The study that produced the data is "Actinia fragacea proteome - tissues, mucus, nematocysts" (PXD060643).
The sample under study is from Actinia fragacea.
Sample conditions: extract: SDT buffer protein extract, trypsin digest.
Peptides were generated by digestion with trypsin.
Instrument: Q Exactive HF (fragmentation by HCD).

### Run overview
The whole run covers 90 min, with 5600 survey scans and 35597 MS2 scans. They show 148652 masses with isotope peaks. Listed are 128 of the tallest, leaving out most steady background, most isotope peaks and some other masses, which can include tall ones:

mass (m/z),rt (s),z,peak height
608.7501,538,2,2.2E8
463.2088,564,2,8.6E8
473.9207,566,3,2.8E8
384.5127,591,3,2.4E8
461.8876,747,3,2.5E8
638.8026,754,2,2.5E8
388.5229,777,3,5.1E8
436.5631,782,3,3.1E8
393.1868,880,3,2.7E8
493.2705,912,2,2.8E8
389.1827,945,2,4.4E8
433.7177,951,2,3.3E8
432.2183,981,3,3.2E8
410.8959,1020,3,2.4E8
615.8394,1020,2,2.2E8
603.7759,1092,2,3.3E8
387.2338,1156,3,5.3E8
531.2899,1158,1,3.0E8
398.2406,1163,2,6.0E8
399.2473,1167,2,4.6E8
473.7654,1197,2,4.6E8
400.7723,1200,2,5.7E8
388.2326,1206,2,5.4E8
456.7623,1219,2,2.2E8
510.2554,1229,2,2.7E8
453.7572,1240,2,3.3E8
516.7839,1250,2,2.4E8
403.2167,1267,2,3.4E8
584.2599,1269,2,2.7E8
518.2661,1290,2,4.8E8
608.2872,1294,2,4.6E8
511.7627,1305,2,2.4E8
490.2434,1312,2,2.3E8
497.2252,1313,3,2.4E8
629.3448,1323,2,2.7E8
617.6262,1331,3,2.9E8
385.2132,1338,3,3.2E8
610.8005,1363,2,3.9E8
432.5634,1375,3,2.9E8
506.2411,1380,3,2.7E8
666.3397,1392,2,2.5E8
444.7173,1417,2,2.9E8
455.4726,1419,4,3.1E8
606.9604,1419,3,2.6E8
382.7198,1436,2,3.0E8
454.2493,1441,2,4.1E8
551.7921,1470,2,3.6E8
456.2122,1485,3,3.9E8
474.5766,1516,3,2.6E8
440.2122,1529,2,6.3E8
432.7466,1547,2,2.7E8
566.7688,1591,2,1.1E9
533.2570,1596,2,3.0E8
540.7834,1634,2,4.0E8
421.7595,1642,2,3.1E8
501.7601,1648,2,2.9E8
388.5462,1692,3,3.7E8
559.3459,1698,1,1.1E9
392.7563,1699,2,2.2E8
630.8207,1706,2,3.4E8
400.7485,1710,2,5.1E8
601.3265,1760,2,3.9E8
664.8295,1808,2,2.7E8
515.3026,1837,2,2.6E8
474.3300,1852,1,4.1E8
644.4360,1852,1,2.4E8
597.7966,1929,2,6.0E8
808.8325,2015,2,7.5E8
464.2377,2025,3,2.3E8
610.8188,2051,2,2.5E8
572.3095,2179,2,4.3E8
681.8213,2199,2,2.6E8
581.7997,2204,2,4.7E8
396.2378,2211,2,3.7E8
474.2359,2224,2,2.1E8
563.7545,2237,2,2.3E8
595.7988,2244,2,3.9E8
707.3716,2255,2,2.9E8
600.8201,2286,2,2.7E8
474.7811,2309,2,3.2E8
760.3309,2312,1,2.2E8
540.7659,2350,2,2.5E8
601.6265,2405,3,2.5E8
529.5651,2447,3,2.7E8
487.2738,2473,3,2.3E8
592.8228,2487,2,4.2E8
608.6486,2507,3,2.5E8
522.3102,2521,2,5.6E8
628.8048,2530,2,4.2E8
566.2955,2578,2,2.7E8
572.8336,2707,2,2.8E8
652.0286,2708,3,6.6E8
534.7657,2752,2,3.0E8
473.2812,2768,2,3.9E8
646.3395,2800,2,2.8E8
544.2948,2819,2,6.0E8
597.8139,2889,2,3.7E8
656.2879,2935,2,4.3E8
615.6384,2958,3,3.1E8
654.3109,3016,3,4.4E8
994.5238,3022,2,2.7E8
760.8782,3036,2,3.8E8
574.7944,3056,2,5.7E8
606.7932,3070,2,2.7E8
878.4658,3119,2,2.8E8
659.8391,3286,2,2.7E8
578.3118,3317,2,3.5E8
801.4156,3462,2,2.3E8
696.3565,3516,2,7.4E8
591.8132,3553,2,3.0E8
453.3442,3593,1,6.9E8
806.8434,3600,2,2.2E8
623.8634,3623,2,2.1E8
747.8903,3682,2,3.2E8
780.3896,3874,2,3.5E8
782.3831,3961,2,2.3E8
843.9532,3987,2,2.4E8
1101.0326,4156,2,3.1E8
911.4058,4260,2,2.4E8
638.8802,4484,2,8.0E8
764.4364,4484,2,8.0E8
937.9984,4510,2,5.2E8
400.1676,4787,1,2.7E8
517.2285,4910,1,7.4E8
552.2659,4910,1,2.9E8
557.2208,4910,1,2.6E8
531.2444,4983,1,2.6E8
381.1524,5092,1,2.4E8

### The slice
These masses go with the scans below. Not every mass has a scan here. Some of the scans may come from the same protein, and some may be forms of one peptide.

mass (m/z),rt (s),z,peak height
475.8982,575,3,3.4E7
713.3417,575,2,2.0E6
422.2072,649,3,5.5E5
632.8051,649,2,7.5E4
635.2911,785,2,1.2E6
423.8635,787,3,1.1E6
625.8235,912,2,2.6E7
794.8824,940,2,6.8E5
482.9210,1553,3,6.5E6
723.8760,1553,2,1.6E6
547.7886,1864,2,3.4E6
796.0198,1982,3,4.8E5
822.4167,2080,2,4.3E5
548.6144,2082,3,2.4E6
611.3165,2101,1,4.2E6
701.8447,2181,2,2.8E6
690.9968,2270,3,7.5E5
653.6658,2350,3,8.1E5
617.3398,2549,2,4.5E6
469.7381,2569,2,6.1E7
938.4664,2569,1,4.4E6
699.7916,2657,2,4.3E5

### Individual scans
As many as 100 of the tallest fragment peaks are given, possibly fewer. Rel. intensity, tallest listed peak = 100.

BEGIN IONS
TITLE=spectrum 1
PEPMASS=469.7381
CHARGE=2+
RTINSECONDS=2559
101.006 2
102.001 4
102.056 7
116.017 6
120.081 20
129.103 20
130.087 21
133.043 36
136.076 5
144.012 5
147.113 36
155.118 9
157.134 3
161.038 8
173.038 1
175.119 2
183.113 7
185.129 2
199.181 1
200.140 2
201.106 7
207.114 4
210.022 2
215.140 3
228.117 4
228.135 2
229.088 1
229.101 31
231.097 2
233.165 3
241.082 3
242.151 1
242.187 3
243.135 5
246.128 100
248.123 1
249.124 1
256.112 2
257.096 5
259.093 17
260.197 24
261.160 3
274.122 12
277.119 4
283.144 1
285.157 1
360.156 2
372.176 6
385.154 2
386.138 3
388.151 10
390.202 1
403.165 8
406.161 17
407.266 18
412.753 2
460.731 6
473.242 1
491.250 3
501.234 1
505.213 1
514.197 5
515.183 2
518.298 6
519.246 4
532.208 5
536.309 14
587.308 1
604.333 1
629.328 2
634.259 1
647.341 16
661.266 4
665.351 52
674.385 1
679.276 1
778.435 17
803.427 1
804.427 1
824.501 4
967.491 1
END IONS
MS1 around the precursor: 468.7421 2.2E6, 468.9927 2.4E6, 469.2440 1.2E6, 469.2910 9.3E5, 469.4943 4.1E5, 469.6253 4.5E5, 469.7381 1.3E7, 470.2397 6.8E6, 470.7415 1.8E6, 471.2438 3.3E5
Explained peaks: 147.113 [y1 +K] | 260.197 [y2 +L] | 407.266 [y3 +F] | 536.309 [y4 +E] | 665.351 [y5 +E] | 778.435 [y6 +L] | 274.122 [b2 +C[Carbamidomethyl]L] | 403.165 [b3 +E] | 532.208 [b4 +E] | 679.276 [b5 +F] | 129.103 [y1-H2O] | 130.087 [y1-NH3] | 242.187 [y2-H2O] | 518.298 [y4-H2O] | 647.341 [y5-H2O] | 256.112 [b2-H2O] | 385.154 [b3-H2O] | 514.197 [b4-H2O] | 661.266 [b5-H2O] | 133.043 [a1] | 246.128 [a2] | 460.731 [p-H2O^2] | 215.140 [int LE-CO] | 231.097 [int EE-CO] | 233.165 [int FL-CO] | 241.082 [int EE-H2O] | 243.135 [int LE] | 249.124 [int EF-CO] | 259.093 [int EE] | 261.160 [int FL] | 277.119 [int EF] | 372.176 [int LEE] | 388.151 [int EEF-H2O] | 390.202 [int EFL] | 406.161 [int EEF] | 519.246 [int LEEF] | 102.056 [imm. E] | 120.081 [imm. F]
Match: C[Carbamidomethyl]LEEFLK
Posterior probability: 99%
From: Calcyphosin-like protein (LOC116299150, A0A6P8ICR7, Actinia tenebrosa)

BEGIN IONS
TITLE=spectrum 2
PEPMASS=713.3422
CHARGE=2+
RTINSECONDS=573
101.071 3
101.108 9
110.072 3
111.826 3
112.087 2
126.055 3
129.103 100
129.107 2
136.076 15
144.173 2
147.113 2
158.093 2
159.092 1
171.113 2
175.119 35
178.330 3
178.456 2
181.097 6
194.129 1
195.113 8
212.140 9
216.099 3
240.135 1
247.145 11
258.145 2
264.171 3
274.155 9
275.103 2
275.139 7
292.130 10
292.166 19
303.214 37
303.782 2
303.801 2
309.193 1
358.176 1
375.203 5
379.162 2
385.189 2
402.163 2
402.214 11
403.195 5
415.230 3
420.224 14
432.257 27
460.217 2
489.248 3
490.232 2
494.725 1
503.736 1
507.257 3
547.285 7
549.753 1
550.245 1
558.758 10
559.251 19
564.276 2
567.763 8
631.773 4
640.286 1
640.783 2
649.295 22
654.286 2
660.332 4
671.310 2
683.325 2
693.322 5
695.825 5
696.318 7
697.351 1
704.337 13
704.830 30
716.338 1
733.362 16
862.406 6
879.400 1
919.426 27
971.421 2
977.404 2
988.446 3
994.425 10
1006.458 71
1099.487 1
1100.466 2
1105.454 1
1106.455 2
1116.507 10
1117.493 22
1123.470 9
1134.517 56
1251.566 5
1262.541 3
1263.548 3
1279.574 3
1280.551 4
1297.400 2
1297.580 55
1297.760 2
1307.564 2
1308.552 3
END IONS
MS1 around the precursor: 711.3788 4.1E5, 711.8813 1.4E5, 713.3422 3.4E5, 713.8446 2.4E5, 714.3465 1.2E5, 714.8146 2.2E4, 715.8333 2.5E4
Explained peaks: 175.119 [y1 +R] | 303.214 [y2 +K] | 432.257 [y3 +E] | 547.285 [y4 +D] | 733.362 [y5 +W] | 862.406 [y6 +E] | 919.426 [y7 +G] | 460.217 [y7^2] | 1006.458 [y8 +S] | 503.736 [y8^2] | 1134.517 [y9 +Q] | 567.763 [y9^2] | 1297.580 [y10 +Y] | 649.295 [y10^2] | 292.166 [b2 +KY] | 420.224 [b3 +Q] | 507.257 [b4 +S] | 564.276 [b5 +G] | 693.322 [b6 +E] | 879.400 [b7 +W] | 994.425 [b8 +D] | 1123.470 [b9 +E] | 1251.566 [b10 +K] | 158.093 [y1-NH3] | 415.230 [y3-NH3] | 716.338 [y5-NH3] | 358.176 [y5-H2O^2] | 988.446 [y8-H2O] | 494.725 [y8-H2O^2] | 1116.507 [y9-H2O] | 1117.493 [y9-NH3] | 558.758 [y9-H2O^2] | 559.251 [y9-NH3^2] | 1279.574 [y10-H2O] | 1280.551 [y10-NH3] | 640.286 [y10-H2O^2] | 640.783 [y10-NH3^2] | 274.155 [b2-H2O] | 275.139 [b2-NH3] | 402.214 [b3-H2O] | 403.195 [b3-NH3] | 489.248 [b4-H2O] | 490.232 [b4-NH3] | 977.404 [b8-NH3] | 1105.454 [b9-H2O] | 101.108 [a1] | 264.171 [a2] | 704.337 [p-H2O^2] | 704.830 [p-NH3^2] | 216.099 [int QS] | 240.135 [int EK-H2O] | 258.145 [int EK] | 292.130 [int YQ] | 379.162 [int YQS] | 402.163 [int QSGE] | 101.071 [imm. Q] | 112.087 [imm. R-NH3] | 136.076 [imm. Y] | 159.092 [imm. W] | 1106.455 [b9-H2O M+1]
Match: KYQSGEWDEKR
Posterior probability: 99%
From: Calcyphosin-like protein (LOC116299150, A0A6P8ICR7, Actinia tenebrosa)

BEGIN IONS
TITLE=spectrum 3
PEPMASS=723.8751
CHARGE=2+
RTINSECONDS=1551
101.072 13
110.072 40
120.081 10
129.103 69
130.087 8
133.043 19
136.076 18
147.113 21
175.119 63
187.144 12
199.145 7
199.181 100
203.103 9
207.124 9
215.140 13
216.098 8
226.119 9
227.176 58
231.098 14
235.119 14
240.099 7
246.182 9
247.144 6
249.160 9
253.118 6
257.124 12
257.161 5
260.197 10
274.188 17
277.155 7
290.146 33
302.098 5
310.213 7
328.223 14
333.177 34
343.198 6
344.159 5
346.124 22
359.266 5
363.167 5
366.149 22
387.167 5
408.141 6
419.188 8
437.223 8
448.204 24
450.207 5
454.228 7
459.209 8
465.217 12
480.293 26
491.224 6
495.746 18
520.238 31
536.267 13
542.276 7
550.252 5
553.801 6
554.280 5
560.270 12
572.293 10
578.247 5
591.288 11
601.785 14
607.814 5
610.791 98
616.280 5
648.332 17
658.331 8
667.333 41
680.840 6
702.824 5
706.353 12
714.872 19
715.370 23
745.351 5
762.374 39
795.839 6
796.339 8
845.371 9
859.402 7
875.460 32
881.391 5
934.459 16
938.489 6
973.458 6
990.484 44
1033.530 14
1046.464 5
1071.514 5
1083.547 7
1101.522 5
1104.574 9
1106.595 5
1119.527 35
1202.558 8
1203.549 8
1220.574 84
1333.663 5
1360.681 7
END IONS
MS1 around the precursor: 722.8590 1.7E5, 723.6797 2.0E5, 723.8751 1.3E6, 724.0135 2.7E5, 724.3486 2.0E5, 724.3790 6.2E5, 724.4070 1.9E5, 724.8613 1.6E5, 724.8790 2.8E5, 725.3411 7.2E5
Explained peaks: 175.119 [y1 +R] | 290.146 [y2 +D] | 419.188 [y3 +E] | 520.238 [y4 +T] | 648.332 [y5 +K] | 762.374 [y6 +N] | 875.460 [y7 +L] | 990.484 [y8 +D] | 495.746 [y8^2] | 1119.527 [y9 +E] | 560.270 [y9^2] | 1220.574 [y10 +T] | 610.791 [y10^2] | 1333.663 [y11 +L] | 667.333 [y11^2] | 227.176 [b2 +LL] | 328.223 [b3 +T] | 572.293 [b5 +ED] | 745.351 [y6-NH3] | 973.458 [y8-NH3] | 1101.522 [y9-H2O] | 1202.558 [y10-H2O] | 1203.549 [y10-NH3] | 601.785 [y10-H2O^2] | 658.331 [y11-H2O^2] | 310.213 [b3-H2O] | 554.280 [b5-H2O] | 199.181 [a2] | 714.872 [p-H2O^2] | 187.144 [int LT-CO] | 203.103 [int TE-CO] | 215.140 [int LT] | 231.098 [int TE] | 346.124 [int TED] | 459.209 [int LTED] | 715.370 [p-H2O^2 M+1]
Match: LLTEDLNKTEDR
Posterior probability: 99%
From: Tropomyosin-2-like (LOC116301538, A0A6P8IIC1, Actinia tenebrosa)

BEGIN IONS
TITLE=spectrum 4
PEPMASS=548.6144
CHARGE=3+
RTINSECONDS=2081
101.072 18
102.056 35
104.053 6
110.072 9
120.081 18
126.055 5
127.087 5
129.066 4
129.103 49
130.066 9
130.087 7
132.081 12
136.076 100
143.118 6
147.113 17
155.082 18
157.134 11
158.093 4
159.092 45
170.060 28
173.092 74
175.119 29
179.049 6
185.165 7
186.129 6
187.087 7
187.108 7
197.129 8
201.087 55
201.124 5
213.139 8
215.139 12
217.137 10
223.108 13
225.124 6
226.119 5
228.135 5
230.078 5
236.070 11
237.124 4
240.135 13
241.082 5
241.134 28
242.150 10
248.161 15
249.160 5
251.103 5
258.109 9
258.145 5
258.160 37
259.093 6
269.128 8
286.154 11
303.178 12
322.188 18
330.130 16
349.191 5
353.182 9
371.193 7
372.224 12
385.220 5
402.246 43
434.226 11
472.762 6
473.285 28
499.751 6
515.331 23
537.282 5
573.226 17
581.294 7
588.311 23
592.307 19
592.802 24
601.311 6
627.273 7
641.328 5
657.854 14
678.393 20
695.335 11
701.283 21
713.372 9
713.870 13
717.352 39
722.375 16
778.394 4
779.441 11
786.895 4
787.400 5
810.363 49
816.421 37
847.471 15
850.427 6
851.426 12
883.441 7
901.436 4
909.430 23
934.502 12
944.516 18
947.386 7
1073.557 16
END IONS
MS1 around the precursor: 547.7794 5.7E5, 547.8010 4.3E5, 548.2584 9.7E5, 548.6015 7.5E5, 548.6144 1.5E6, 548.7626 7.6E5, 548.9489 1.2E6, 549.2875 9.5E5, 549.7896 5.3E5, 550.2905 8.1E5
Explained peaks: 175.119 [y1 +R] | 303.178 [y2 +Q] | 402.246 [y3 +V] | 473.285 [y4 +A] | 588.311 [y5 +D] | 717.352 [y6 +E] | 816.421 [y7 +V] | 944.516 [y8 +K] | 472.762 [y8^2] | 1073.557 [y9 +E] | 537.282 [y9^2] | 601.311 [y10^2 +Q] | 657.854 [y11^2 +L] | 722.375 [y12^2 +E] | 786.895 [y13^2 +E] | 201.087 [b2 +AE] | 330.130 [b3 +E] | 158.093 [y1-NH3] | 286.154 [y2-NH3] | 385.220 [y3-NH3] | 592.307 [y10-H2O^2] | 592.802 [y10-NH3^2] | 713.372 [y12-H2O^2] | 173.092 [a2] | 353.182 [int ELQ-H2O] | 371.193 [int ELQ] | 101.072 [imm. Q] | 102.056 [imm. E] | 713.870 [y12-H2O^2 M+1] | 787.400 [y13^2 M+1]
Match: AEELQEKVEDAVQR
Posterior probability: 99%
From: Tropomyosin-2-like (LOC116301538, A0A6P8IIC1, Actinia tenebrosa)
Probable co-eluting peptide: WVDNFGETK [z=2] - 147.113 [y1] | 248.161 [y2] | 434.226 [y4] | 581.294 [y5] | 695.335 [y6] | 810.363 [y7] | 909.430 [y8]

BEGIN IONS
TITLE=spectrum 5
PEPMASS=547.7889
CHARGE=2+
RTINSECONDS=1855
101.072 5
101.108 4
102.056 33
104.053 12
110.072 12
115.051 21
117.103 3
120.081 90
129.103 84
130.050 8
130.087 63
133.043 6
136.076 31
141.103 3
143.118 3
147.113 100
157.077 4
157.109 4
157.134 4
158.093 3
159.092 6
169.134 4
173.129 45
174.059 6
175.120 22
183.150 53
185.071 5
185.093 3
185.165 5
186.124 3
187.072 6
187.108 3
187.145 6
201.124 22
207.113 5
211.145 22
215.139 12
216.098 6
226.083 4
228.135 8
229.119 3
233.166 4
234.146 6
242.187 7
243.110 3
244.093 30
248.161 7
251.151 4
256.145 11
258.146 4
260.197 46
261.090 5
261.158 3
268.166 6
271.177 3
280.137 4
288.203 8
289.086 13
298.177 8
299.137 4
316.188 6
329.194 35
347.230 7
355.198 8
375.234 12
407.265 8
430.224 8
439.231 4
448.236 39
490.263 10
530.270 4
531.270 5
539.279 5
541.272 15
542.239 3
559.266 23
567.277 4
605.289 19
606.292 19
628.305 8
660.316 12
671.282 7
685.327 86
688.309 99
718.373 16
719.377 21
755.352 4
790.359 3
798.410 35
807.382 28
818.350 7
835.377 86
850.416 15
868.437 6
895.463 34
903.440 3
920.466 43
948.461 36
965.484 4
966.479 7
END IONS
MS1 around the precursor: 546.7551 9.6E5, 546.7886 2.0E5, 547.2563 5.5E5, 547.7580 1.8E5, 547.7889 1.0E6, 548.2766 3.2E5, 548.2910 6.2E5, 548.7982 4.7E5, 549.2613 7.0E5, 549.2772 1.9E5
Relative to scan 1, the neutral mass is about 156.10 Da heavier. Recurring here: scan 1's y1, y2 and y3. Moved by the same mass: that scan's b2 to 430.224 (b3 here), b3 to 559.266 (b4 here), b4 to 688.309 (b5 here), b5 to 835.377 (b6 here).
Explained peaks: 147.113 [y1 +K] | 260.197 [y2 +L] | 407.265 [y3 +F] | 430.224 [b3 +RC[Carbamidomethyl]L] | 559.266 [b4 +E] | 280.137 [b4^2] | 688.309 [b5 +E] | 835.377 [b6 +F] | 948.461 [b7 +L] | 129.103 [y1-H2O] | 130.087 [y1-NH3] | 242.187 [y2-H2O] | 542.239 [b4-NH3] | 671.282 [b5-NH3] | 818.350 [b6-NH3] | 531.270 [a4] | 660.316 [a5] | 807.382 [a6] | 920.466 [a7] | 539.279 [p-NH3^2] | 101.108 [imm. K] | 102.056 [imm. E] | 120.081 [imm. F] | 133.043 [imm. C(cam)]
Match: RC[Carbamidomethyl]LEEFLK
Posterior probability: 98%
From: Calcyphosin-like protein (LOC116299150, A0A6P8ICR7, Actinia tenebrosa)

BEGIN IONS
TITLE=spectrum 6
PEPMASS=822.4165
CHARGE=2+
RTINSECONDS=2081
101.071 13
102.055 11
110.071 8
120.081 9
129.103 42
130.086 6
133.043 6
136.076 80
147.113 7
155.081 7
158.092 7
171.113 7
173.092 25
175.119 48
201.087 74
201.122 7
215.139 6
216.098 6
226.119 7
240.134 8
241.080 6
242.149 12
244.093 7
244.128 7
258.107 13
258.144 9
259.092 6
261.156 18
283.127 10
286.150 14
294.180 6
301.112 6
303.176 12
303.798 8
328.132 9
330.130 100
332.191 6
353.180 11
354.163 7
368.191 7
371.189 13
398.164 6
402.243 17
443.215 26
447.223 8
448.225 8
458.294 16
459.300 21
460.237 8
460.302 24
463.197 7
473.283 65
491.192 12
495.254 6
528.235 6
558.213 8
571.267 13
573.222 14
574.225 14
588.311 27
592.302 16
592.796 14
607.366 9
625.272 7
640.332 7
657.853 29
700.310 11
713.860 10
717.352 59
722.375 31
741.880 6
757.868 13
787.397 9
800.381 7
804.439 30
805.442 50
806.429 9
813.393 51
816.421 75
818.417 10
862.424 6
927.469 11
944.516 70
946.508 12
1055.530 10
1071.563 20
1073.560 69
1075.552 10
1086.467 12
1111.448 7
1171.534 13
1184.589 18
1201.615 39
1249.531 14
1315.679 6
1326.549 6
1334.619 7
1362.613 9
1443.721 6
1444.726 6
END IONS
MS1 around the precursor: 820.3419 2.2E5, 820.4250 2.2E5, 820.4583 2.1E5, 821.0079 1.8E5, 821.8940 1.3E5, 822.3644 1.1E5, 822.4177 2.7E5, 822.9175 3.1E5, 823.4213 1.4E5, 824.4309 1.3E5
The same neutral mass as scan 4, at another charge and at about the same time. Shared peaks include scan 4's y4, y5, y6, y7, y8, y9, y11^2 and y12^2.
Explained peaks: 175.119 [y1 +R] | 303.176 [y2 +Q] | 402.243 [y3 +V] | 473.283 [y4 +A] | 588.311 [y5 +D] | 717.352 [y6 +E] | 816.421 [y7 +V] | 944.516 [y8 +K] | 1073.560 [y9 +E] | 1201.615 [y10 +Q] | 657.853 [y11^2 +L] | 1443.721 [y12 +E] | 722.375 [y12^2] | 201.087 [b2 +AE] | 330.130 [b3 +E] | 443.215 [b4 +L] | 571.267 [b5 +Q] | 700.310 [b6 +E] | 927.469 [b8 +KV] | 1171.534 [b10 +ED] | 158.092 [y1-NH3] | 286.150 [y2-NH3] | 1055.530 [y9-H2O] | 1184.589 [y10-NH3] | 592.302 [y10-H2O^2] | 592.796 [y10-NH3^2] | 713.860 [y12-NH3^2] | 173.092 [a2] | 171.113 [int AV] | 240.134 [int EK-H2O] | 241.080 [int EE-H2O] | 242.149 [int LQ] | 258.107 [int QE] | 258.144 [int EK] | 259.092 [int EE] | 353.180 [int ELQ-H2O] | 371.189 [int ELQ] | 101.071 [imm. Q] | 102.055 [imm. E] | 1444.726 [y12 M+1]
Match: AEELQEKVEDAVQR
Posterior probability: 99%
From: Tropomyosin-2-like (LOC116301538, A0A6P8IIC1, Actinia tenebrosa)

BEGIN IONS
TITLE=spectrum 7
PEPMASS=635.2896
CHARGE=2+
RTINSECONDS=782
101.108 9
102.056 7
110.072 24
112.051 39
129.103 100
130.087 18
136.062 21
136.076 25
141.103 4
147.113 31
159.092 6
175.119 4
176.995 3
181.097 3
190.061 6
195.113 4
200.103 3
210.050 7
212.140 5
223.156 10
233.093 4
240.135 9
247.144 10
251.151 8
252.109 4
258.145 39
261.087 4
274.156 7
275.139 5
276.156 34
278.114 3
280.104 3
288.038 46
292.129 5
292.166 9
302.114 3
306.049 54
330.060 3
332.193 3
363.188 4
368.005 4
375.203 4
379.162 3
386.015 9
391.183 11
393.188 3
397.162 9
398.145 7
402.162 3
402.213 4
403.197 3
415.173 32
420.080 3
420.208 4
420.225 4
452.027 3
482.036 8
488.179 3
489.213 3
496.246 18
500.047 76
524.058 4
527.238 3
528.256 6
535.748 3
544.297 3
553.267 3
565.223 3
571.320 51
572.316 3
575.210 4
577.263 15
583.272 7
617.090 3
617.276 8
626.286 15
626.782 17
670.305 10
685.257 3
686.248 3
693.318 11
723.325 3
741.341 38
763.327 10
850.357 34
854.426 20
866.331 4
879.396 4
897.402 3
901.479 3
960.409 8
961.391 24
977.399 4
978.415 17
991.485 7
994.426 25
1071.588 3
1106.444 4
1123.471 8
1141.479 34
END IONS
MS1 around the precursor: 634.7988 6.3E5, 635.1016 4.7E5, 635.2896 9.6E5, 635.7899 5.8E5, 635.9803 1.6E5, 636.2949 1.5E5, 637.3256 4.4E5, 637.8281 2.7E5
Against scan 2, the neutral mass is about 156.11 Da lighter. Recurring here: that scan's b2, b3, b6, b7, b8 and b9. Moved by the same mass: that scan's y2 to 147.113 (y1 here), y3 to 276.156 (y2 here), y4 to 391.183 (y3 here), y5 to 577.263 (y4 here), y7 to 763.327 (y6 here).
Explained peaks: 147.113 [y1 +K] | 276.156 [y2 +E] | 391.183 [y3 +D] | 577.263 [y4 +W] | 763.327 [y6 +GE] | 850.357 [y7 +S] | 978.415 [y8 +Q] | 1141.479 [y9 +Y] | 292.166 [b2 +KY] | 420.225 [b3 +Q] | 693.318 [b6 +SGE] | 879.396 [b7 +W] | 994.426 [b8 +D] | 1123.471 [b9 +E] | 129.103 [y1-H2O] | 130.087 [y1-NH3] | 258.145 [y2-H2O] | 960.409 [y8-H2O] | 961.391 [y8-NH3] | 274.156 [b2-H2O] | 275.139 [b2-NH3] | 402.213 [b3-H2O] | 403.197 [b3-NH3] | 977.399 [b8-NH3] | 1106.444 [b9-NH3] | 101.108 [a1] | 626.286 [p-H2O^2] | 626.782 [p-NH3^2] | 379.162 [int YQS] | 402.162 [int QSGE] | 488.179 [int GEWD] | 102.056 [imm. E] | 136.076 [imm. Y] | 159.092 [imm. W]
Match: KYQSGEWDEK
Posterior probability: 99%
From: Calcyphosin-like protein (LOC116299150, A0A6P8ICR7, Actinia tenebrosa)

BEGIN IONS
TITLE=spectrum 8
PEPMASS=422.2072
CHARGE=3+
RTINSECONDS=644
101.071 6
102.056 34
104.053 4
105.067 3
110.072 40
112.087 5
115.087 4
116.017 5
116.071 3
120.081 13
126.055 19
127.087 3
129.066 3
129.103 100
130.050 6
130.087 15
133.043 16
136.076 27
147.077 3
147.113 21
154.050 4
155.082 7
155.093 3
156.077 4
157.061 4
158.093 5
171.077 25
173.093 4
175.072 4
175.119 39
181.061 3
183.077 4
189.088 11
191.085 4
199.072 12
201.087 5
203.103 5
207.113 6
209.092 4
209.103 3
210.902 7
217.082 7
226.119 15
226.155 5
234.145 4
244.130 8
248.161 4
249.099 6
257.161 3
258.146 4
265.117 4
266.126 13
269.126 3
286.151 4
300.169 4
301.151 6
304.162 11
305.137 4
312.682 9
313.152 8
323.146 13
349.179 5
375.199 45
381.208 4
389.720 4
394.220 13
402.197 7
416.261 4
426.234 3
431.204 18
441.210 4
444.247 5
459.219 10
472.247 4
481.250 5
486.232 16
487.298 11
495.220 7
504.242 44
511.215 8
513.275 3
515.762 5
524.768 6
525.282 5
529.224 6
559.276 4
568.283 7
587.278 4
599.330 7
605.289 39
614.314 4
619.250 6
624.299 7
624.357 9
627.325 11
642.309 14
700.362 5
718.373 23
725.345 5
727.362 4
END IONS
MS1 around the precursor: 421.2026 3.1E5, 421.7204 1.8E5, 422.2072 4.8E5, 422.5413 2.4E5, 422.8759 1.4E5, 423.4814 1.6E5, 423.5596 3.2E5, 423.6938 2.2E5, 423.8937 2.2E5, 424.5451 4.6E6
Explained peaks: 175.119 [y1 +R] | 304.162 [y2 +E] | 375.199 [y3 +A] | 504.242 [y4 +E] | 605.289 [y5 +T] | 718.373 [y6 +L] | 481.250 [y8^2 +DK] | 524.768 [y9^2 +S] | 568.283 [y10^2 +S] | 217.082 [b2 +ES] | 158.093 [y1-NH3] | 286.151 [y2-H2O] | 486.232 [y4-H2O] | 587.278 [y5-H2O] | 700.362 [y6-H2O] | 472.247 [y8-H2O^2] | 515.762 [y9-H2O^2] | 559.276 [y10-H2O^2] | 199.072 [b2-H2O] | 529.224 [b5-H2O] | 265.117 [b5-H2O^2] | 642.309 [b6-H2O] | 102.056 [a1] | 189.088 [a2] | 444.247 [int SDKL] | 112.087 [imm. R-NH3]
Match: ESSDKLTEAER
Posterior probability: 99%
From: Tropomyosin-2-like (LOC116301538, A0A6P8IIC1, Actinia tenebrosa)

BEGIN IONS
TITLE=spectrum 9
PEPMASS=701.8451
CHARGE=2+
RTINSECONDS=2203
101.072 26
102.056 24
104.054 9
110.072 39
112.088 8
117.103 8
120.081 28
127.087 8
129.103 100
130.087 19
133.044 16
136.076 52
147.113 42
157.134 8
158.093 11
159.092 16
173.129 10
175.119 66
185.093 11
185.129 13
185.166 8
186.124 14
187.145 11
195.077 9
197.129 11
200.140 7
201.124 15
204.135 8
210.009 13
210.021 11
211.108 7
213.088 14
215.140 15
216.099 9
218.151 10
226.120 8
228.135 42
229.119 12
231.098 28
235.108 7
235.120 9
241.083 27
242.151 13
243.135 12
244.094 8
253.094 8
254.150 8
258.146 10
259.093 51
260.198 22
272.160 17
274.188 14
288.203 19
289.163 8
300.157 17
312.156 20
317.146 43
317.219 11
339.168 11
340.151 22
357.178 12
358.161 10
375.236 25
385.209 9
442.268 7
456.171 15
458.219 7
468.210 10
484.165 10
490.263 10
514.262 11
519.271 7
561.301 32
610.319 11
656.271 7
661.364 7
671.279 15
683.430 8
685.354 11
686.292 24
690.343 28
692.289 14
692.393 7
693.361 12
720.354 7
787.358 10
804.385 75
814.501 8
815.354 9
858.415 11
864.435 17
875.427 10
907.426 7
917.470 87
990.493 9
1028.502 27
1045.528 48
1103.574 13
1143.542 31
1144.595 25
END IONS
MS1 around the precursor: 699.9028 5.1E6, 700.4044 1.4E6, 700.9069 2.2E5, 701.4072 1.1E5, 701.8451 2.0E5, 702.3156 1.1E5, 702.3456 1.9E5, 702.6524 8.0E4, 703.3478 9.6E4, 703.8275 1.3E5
Explained peaks: 175.119 [y1 +R] | 288.203 [y2 +L] | 375.236 [y3 +S] | 490.263 [y4 +D] | 561.301 [y5 +A] | 690.343 [y6 +E] | 804.385 [y7 +N] | 917.470 [y8 +L] | 1045.528 [y9 +Q] | 1144.595 [y10 +V] | 259.093 [b2 +EE] | 358.161 [b3 +V] | 158.093 [y1-NH3] | 787.358 [y7-NH3] | 1028.502 [y9-NH3] | 514.262 [y9-H2O^2] | 241.083 [b2-H2O] | 340.151 [b3-H2O] | 468.210 [b4-H2O] | 102.056 [a1] | 231.098 [a2] | 339.168 [int EVQ-H2O] | 357.178 [int EVQ] | 101.072 [imm. Q] | 112.088 [imm. R-NH3]
Match: EEVQLNEADSLR
Posterior probability: 99%
From: Tropomyosin-2-like (LOC116301538, A0A6P8IIC1, Actinia tenebrosa)

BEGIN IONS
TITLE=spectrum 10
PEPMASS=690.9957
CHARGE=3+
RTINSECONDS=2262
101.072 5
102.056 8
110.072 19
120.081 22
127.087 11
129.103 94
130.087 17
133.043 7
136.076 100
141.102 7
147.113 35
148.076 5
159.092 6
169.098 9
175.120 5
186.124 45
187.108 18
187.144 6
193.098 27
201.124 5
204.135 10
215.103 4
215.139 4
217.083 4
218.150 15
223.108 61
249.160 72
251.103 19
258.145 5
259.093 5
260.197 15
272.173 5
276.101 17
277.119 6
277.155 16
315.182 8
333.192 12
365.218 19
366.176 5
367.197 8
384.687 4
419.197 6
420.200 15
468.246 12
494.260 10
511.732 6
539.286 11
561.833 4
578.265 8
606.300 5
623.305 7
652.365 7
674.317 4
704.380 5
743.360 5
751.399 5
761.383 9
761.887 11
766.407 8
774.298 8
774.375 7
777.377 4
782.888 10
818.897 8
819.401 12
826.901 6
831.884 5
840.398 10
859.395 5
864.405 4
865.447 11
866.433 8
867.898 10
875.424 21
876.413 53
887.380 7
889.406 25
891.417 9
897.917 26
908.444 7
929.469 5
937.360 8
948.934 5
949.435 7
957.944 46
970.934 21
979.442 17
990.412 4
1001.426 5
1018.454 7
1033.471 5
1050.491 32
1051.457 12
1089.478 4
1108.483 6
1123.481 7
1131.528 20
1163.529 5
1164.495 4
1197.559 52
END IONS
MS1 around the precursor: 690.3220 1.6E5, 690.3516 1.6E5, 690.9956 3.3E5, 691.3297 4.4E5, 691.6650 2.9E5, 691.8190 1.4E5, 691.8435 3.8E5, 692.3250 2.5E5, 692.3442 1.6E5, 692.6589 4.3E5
Explained peaks: 147.113 [y1 +K] | 218.150 [y2 +A] | 365.218 [y3 +F] | 494.260 [y4 +E] | 908.444 [y7 +NK[Carbamidomethyl]D] | 782.888 [y13^2] | 840.398 [y14^2 +D] | 897.917 [y15^2 +D] | 979.442 [y16^2 +Y] | 277.155 [b2 +IY] | 1163.529 [b10] | 129.103 [y1-H2O] | 130.087 [y1-NH3] | 201.124 [y2-NH3] | 777.377 [y6-NH3] | 891.417 [y7-NH3] | 774.375 [y13-NH3^2] | 831.884 [y14-NH3^2] | 889.406 [y15-NH3^2] | 970.934 [y16-NH3^2] | 249.160 [a2] | 102.056 [imm. E] | 120.081 [imm. F] | 136.076 [imm. Y]
Match: IYDDDRSNALNK[Carbamidomethyl]DEFAK
Posterior probability: 70%
From: Calcyphosin-like protein (LOC116299150, A0A6P8ICR7, Actinia tenebrosa), if the peptide is right

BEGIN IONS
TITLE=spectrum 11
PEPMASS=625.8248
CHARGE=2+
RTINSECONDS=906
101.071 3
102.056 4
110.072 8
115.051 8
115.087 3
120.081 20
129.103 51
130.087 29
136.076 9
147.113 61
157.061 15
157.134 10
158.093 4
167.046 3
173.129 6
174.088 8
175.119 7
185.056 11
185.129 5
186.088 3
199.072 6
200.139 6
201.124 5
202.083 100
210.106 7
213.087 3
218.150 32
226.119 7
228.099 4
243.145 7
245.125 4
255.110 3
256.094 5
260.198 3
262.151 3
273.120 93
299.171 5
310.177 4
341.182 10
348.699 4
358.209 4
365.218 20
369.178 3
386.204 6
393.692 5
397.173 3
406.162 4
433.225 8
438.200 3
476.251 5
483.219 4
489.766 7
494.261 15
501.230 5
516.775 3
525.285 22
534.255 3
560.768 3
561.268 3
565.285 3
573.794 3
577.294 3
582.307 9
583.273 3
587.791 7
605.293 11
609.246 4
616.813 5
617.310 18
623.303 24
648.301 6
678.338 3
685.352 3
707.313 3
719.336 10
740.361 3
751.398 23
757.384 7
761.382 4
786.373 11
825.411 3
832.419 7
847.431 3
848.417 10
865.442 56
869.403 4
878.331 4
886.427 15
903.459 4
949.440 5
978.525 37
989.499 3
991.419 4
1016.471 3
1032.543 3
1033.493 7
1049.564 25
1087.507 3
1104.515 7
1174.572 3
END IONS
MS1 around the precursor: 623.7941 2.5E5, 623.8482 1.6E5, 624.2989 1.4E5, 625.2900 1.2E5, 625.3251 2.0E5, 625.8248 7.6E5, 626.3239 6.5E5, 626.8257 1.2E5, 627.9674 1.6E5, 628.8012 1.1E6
Explained peaks: no ion series assigned
Match: unassigned

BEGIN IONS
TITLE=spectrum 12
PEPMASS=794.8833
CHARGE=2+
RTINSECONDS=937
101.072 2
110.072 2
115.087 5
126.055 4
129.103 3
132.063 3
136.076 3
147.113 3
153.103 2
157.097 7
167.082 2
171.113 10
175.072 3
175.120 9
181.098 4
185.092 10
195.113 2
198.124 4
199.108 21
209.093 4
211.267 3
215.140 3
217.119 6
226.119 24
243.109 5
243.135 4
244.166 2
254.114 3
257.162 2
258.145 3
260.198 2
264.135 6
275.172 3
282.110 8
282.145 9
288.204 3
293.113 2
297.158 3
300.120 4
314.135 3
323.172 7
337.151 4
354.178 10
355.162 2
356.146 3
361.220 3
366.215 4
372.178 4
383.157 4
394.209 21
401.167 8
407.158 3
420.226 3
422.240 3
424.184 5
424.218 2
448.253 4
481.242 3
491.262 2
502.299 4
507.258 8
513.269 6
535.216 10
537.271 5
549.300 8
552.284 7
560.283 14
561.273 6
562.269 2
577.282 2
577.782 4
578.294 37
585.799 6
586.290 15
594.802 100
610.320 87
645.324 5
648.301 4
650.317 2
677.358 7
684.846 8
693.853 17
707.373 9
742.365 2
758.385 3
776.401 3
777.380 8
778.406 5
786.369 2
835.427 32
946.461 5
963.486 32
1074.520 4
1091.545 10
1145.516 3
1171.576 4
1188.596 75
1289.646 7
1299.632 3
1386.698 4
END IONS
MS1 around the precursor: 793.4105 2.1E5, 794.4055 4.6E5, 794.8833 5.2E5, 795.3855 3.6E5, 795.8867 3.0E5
Explained peaks: 175.120 [y1 +R] | 361.220 [y3 +SV] | 448.253 [y4 +S] | 549.300 [y5 +T] | 677.358 [y6 +Q] | 778.406 [y7 +T] | 835.427 [y8 +G] | 963.486 [y9 +Q] | 1091.545 [y10 +Q] | 1188.596 [y11 +P] | 594.802 [y11^2] | 1289.646 [y12 +T] | 645.324 [y12^2] | 1386.698 [y13 +P] | 693.853 [y13^2] | 300.120 [b3 +DSP] | 401.167 [b4 +T] | 257.162 [y2-NH3] | 946.461 [y9-NH3] | 1074.520 [y10-NH3] | 537.271 [y10-H2O^2] | 1171.576 [y11-NH3] | 585.799 [y11-H2O^2] | 586.290 [y11-NH3^2] | 684.846 [y13-H2O^2] | 282.110 [b3-H2O] | 383.157 [b4-H2O] | 175.072 [a2] | 786.369 [p-NH3^2] | 157.097 [int SP-CO] | 167.082 [int SP-H2O] | 171.113 [int PT-CO] | 181.098 [int PT-H2O] | 185.092 [int SP] | 198.124 [int PQ-CO] | 199.108 [int PT] | 226.119 [int PQ] | 354.178 [int PQQ] | 424.218 [int PTPQ] | 101.072 [imm. Q]
Match: DSPTPQQGTQTSSVR
Posterior probability: 99%
From: Homer protein homolog 2-like isoform X3 (LOC116294609, A0A6P8HZK8, Actinia tenebrosa)

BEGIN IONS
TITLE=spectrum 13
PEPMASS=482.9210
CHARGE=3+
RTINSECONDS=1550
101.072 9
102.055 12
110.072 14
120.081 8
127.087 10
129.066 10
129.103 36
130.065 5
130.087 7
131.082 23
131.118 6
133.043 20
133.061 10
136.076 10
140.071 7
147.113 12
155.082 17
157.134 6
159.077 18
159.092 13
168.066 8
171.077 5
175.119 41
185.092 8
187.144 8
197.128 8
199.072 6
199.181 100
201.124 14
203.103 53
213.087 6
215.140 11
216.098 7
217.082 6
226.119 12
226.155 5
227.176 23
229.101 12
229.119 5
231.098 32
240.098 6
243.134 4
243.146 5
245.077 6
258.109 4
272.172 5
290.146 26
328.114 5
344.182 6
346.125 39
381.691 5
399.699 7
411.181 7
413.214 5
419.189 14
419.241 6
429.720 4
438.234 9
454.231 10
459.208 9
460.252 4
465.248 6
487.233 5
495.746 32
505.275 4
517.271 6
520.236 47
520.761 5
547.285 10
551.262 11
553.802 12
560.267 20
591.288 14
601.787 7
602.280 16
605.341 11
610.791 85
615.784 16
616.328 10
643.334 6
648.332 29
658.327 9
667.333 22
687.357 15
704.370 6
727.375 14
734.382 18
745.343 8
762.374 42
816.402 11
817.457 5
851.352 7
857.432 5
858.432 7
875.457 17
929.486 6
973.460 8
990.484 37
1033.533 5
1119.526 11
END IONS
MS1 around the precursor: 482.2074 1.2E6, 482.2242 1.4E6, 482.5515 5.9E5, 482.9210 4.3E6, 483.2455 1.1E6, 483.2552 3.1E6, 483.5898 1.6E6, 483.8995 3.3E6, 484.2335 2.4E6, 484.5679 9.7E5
The same neutral mass as scan 3, at another charge and at about the same time. The peaks in common include that scan's y6, y7, y8, y8^2, y9, y9^2, y10^2 and y11^2.
Explained peaks: 175.119 [y1 +R] | 290.146 [y2 +D] | 419.189 [y3 +E] | 520.236 [y4 +T] | 648.332 [y5 +K] | 762.374 [y6 +N] | 381.691 [y6^2] | 875.457 [y7 +L] | 438.234 [y7^2] | 990.484 [y8 +D] | 495.746 [y8^2] | 1119.526 [y9 +E] | 560.267 [y9^2] | 610.791 [y10^2 +T] | 667.333 [y11^2 +L] | 227.176 [b2 +LL] | 745.343 [y6-NH3] | 858.432 [y7-NH3] | 429.720 [y7-NH3^2] | 973.460 [y8-NH3] | 487.233 [y8-NH3^2] | 551.262 [y9-H2O^2] | 601.787 [y10-H2O^2] | 602.280 [y10-NH3^2] | 658.327 [y11-H2O^2] | 199.181 [a2] | 187.144 [int LT-CO] | 197.128 [int LT-H2O] | 201.124 [int DL-CO] | 203.103 [int TE-CO] | 213.087 [int TE-H2O] | 215.140 [int LT] | 217.082 [int ED-CO] | 229.119 [int DL] | 231.098 [int TE] | 243.146 [int NK] | 245.077 [int ED] | 328.114 [int TED-H2O] | 344.182 [int LTE] | 346.125 [int TED] | 459.208 [int LTED] | 102.055 [imm. E]
Match: LLTEDLNKTEDR
Posterior probability: 99%
From: Tropomyosin-2-like (LOC116301538, A0A6P8IIC1, Actinia tenebrosa)

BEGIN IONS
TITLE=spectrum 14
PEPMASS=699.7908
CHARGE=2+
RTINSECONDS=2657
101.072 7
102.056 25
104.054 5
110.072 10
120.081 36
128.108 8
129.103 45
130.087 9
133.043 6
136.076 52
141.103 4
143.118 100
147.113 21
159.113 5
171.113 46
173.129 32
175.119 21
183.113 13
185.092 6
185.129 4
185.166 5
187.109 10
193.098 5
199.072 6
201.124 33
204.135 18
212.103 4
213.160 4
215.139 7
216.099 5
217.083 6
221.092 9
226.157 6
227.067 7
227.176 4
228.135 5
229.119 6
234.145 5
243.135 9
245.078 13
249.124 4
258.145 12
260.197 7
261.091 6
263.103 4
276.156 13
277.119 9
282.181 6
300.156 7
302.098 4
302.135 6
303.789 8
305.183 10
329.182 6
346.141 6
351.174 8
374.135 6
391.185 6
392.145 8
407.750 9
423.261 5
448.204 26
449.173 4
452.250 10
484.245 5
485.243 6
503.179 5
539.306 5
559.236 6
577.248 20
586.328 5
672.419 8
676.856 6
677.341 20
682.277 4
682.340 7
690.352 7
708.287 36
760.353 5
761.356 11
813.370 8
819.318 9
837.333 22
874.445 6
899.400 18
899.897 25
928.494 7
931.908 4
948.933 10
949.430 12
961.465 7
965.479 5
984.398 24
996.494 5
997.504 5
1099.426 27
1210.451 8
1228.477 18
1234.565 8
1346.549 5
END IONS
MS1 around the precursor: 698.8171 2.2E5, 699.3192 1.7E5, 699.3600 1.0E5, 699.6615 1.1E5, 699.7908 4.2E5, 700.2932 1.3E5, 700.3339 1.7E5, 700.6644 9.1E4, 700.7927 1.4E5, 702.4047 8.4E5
Explained peaks: 147.113 [y1 +K] | 276.156 [y2 +E] | 391.185 [y3 +D] | 448.204 [y4 +G] | 577.248 [y5 +E] | 708.287 [y6 +M] | 837.333 [y7 +E] | 984.398 [y8 +F] | 1099.426 [y9 +D] | 1228.477 [y10 +E] | 171.113 [b2 +GL] | 300.156 [b3 +E] | 129.103 [y1-H2O] | 130.087 [y1-NH3] | 258.145 [y2-H2O] | 559.236 [y5-H2O] | 819.318 [y7-H2O] | 1210.451 [y10-H2O] | 143.118 [a2] | 302.098 [int EGD] | 374.135 [int EDF-H2O] | 392.145 [int EDF] | 102.056 [imm. E] | 104.054 [imm. M] | 120.081 [imm. F]
Match: GLEDFEMEGDEK
Posterior probability: 99%
From: Tropomyosin-2-like (LOC116301538, A0A6P8IIC1, Actinia tenebrosa)

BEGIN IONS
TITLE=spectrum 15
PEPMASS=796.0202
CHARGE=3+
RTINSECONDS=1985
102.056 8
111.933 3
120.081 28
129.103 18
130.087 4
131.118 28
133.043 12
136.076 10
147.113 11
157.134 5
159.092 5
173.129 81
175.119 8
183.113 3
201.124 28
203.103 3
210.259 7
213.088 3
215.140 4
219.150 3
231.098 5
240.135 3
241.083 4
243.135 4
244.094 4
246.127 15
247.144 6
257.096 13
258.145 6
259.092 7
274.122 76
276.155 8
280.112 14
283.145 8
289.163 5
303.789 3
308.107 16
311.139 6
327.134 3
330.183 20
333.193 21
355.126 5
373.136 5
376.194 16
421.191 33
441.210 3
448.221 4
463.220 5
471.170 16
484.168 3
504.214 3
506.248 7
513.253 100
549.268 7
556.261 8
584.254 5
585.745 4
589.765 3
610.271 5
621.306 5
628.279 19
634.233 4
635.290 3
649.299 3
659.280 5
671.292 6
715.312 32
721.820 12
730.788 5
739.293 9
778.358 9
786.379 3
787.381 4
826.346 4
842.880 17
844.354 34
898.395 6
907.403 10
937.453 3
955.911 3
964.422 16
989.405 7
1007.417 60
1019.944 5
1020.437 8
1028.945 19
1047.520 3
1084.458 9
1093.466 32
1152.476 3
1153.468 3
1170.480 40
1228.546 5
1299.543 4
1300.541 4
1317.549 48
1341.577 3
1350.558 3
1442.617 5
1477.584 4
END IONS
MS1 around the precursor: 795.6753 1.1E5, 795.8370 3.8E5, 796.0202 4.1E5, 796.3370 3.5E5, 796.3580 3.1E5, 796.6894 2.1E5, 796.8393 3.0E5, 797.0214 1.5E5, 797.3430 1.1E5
Explained peaks: 147.113 [y1 +K] | 276.155 [y2 +E] | 203.103 [y3^2 +E] | 506.248 [y4 +T] | 635.290 [y5 +E] | 589.765 [y9^2] | 1341.577 [y10 +Y] | 671.292 [y10^2] | 1442.617 [y11 +T] | 721.820 [y11^2] | 778.358 [y12^2 +I] | 842.880 [y13^2 +E] | 907.403 [y14^2 +E] | 964.422 [y15^2 +N] | 1028.945 [y16^2 +E] | 1093.466 [y17^2 +E] | 201.124 [b2 +SL] | 129.103 [y1-H2O] | 130.087 [y1-NH3] | 258.145 [y2-H2O] | 898.395 [y14-H2O^2] | 955.911 [y15-NH3^2] | 1019.944 [y16-H2O^2] | 1020.437 [y16-NH3^2] | 1084.458 [y17-H2O^2] | 183.113 [b2-H2O] | 173.129 [a2] | 355.126 [int EEN-H2O] | 373.136 [int EEN] | 102.056 [imm. E] | 136.076 [imm. Y]
Match: SLEENEEITYEREEETEEK
Posterior probability: 99%
From: Tropomyosin-2-like (LOC116301538, A0A6P8IIC1, Actinia tenebrosa)

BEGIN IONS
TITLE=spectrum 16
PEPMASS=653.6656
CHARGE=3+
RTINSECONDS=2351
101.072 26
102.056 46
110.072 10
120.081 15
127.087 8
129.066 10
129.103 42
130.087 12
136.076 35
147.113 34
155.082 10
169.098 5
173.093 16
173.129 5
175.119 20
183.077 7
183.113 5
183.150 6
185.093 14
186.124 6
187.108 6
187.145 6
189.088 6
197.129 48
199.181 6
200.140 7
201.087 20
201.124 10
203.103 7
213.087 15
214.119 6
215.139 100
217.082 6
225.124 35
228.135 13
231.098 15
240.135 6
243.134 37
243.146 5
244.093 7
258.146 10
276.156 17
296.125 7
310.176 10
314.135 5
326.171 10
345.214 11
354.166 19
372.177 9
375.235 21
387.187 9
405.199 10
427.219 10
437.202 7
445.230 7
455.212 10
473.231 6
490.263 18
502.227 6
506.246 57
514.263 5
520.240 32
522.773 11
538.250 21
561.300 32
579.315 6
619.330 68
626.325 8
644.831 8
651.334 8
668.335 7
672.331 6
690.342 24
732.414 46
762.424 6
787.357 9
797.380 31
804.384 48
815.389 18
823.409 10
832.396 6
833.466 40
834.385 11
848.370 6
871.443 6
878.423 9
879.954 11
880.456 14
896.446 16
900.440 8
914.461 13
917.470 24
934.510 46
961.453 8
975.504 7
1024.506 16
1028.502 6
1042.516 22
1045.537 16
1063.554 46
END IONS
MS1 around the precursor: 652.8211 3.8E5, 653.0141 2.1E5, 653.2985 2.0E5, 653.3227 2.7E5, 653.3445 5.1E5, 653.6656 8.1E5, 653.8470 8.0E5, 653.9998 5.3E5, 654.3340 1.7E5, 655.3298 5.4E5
Compared with scan 9, this peptide measures about 556.30 Da heavier. Shared peaks include that scan's y1, y3, y4, y5, y6, y7, y8 and y9. Moved by the same mass: scan 9's b2 to 815.389 (b7 here), b3 to 914.461 (b8 here).
Explained peaks: 175.119 [y1 +R] | 375.235 [y3 +SL] | 490.263 [y4 +D] | 561.300 [y5 +A] | 690.342 [y6 +E] | 804.384 [y7 +N] | 917.470 [y8 +L] | 1045.537 [y9 +Q] | 823.409 [y14^2] | 879.954 [y15^2 +L] | 201.087 [b2 +EA] | 815.389 [b7] | 914.461 [b8 +V] | 1042.516 [b9 +Q] | 473.231 [y4-NH3] | 672.331 [y6-H2O] | 787.357 [y7-NH3] | 900.440 [y8-NH3] | 1028.502 [y9-NH3] | 514.263 [y9-H2O^2] | 871.443 [y15-NH3^2] | 183.077 [b2-H2O] | 668.335 [b6-H2O] | 797.380 [b7-H2O] | 896.446 [b8-H2O] | 1024.506 [b9-H2O] | 626.325 [b11-H2O^2] | 102.056 [a1] | 173.093 [a2] | 387.187 [int ADSL] | 502.227 [int SREE] | 101.072 [imm. Q] | 880.456 [y15^2 M+1]
Match: EALSREEVQLNEADSLR
Posterior probability: 99%
From: Tropomyosin-2-like (LOC116301538, A0A6P8IIC1, Actinia tenebrosa)

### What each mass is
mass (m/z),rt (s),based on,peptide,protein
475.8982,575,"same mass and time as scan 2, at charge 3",KYQSGEWDEKR,Calcyphosin-like protein (A0A6P8ICR7)
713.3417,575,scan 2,KYQSGEWDEKR,Calcyphosin-like protein (A0A6P8ICR7)
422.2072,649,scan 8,ESSDKLTEAER,Tropomyosin-2-like (A0A6P8IIC1)
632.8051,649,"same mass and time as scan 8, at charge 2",ESSDKLTEAER,Tropomyosin-2-like (A0A6P8IIC1)
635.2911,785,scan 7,KYQSGEWDEK,Calcyphosin-like protein (A0A6P8ICR7)
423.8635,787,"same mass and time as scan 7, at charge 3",KYQSGEWDEK,Calcyphosin-like protein (A0A6P8ICR7)
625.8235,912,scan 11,unknown,-
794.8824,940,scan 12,DSPTPQQGTQTSSVR,Homer protein homolog 2-like isoform X3 (A0A6P8HZK8)
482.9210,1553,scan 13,LLTEDLNKTEDR,Tropomyosin-2-like (A0A6P8IIC1)
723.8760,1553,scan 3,LLTEDLNKTEDR,Tropomyosin-2-like (A0A6P8IIC1)
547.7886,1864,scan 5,RC[Carbamidomethyl]LEEFLK,Calcyphosin-like protein (A0A6P8ICR7)
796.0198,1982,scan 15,SLEENEEITYEREEETEEK,Tropomyosin-2-like (A0A6P8IIC1)
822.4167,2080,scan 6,AEELQEKVEDAVQR,Tropomyosin-2-like (A0A6P8IIC1)
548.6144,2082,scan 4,AEELQEKVEDAVQR,Tropomyosin-2-like (A0A6P8IIC1)
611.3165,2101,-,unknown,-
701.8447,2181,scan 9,EEVQLNEADSLR,Tropomyosin-2-like (A0A6P8IIC1)
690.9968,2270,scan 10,IYDDDRSNALNK[Carbamidomethyl]DEFAK (uncertain),"Calcyphosin-like protein (A0A6P8ICR7), if the peptide is right"
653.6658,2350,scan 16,EALSREEVQLNEADSLR,Tropomyosin-2-like (A0A6P8IIC1)
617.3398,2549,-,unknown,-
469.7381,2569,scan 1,C[Carbamidomethyl]LEEFLK,Calcyphosin-like protein (A0A6P8ICR7)
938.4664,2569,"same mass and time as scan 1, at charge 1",C[Carbamidomethyl]LEEFLK,Calcyphosin-like protein (A0A6P8ICR7)
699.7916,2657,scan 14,GLEDFEMEGDEK,Tropomyosin-2-like (A0A6P8IIC1)

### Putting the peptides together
- Scans 1, 2, 5 and 7: 4 peptides of Calcyphosin-like protein (LOC116299150, A0A6P8ICR7, Actinia tenebrosa). These scans cover residues 145-162 of its 206 residues. Scan 10 may belong here too.
- Scans 3, 4, 6, 8, 9, 13, 14, 15 and 16: 7 peptides of Tropomyosin-2-like (LOC116301538, A0A6P8IIC1, Actinia tenebrosa). These scans cover residues 33-49, 54-65, 89-100, 117-127, 150-163 and 166-184 of its 245 residues.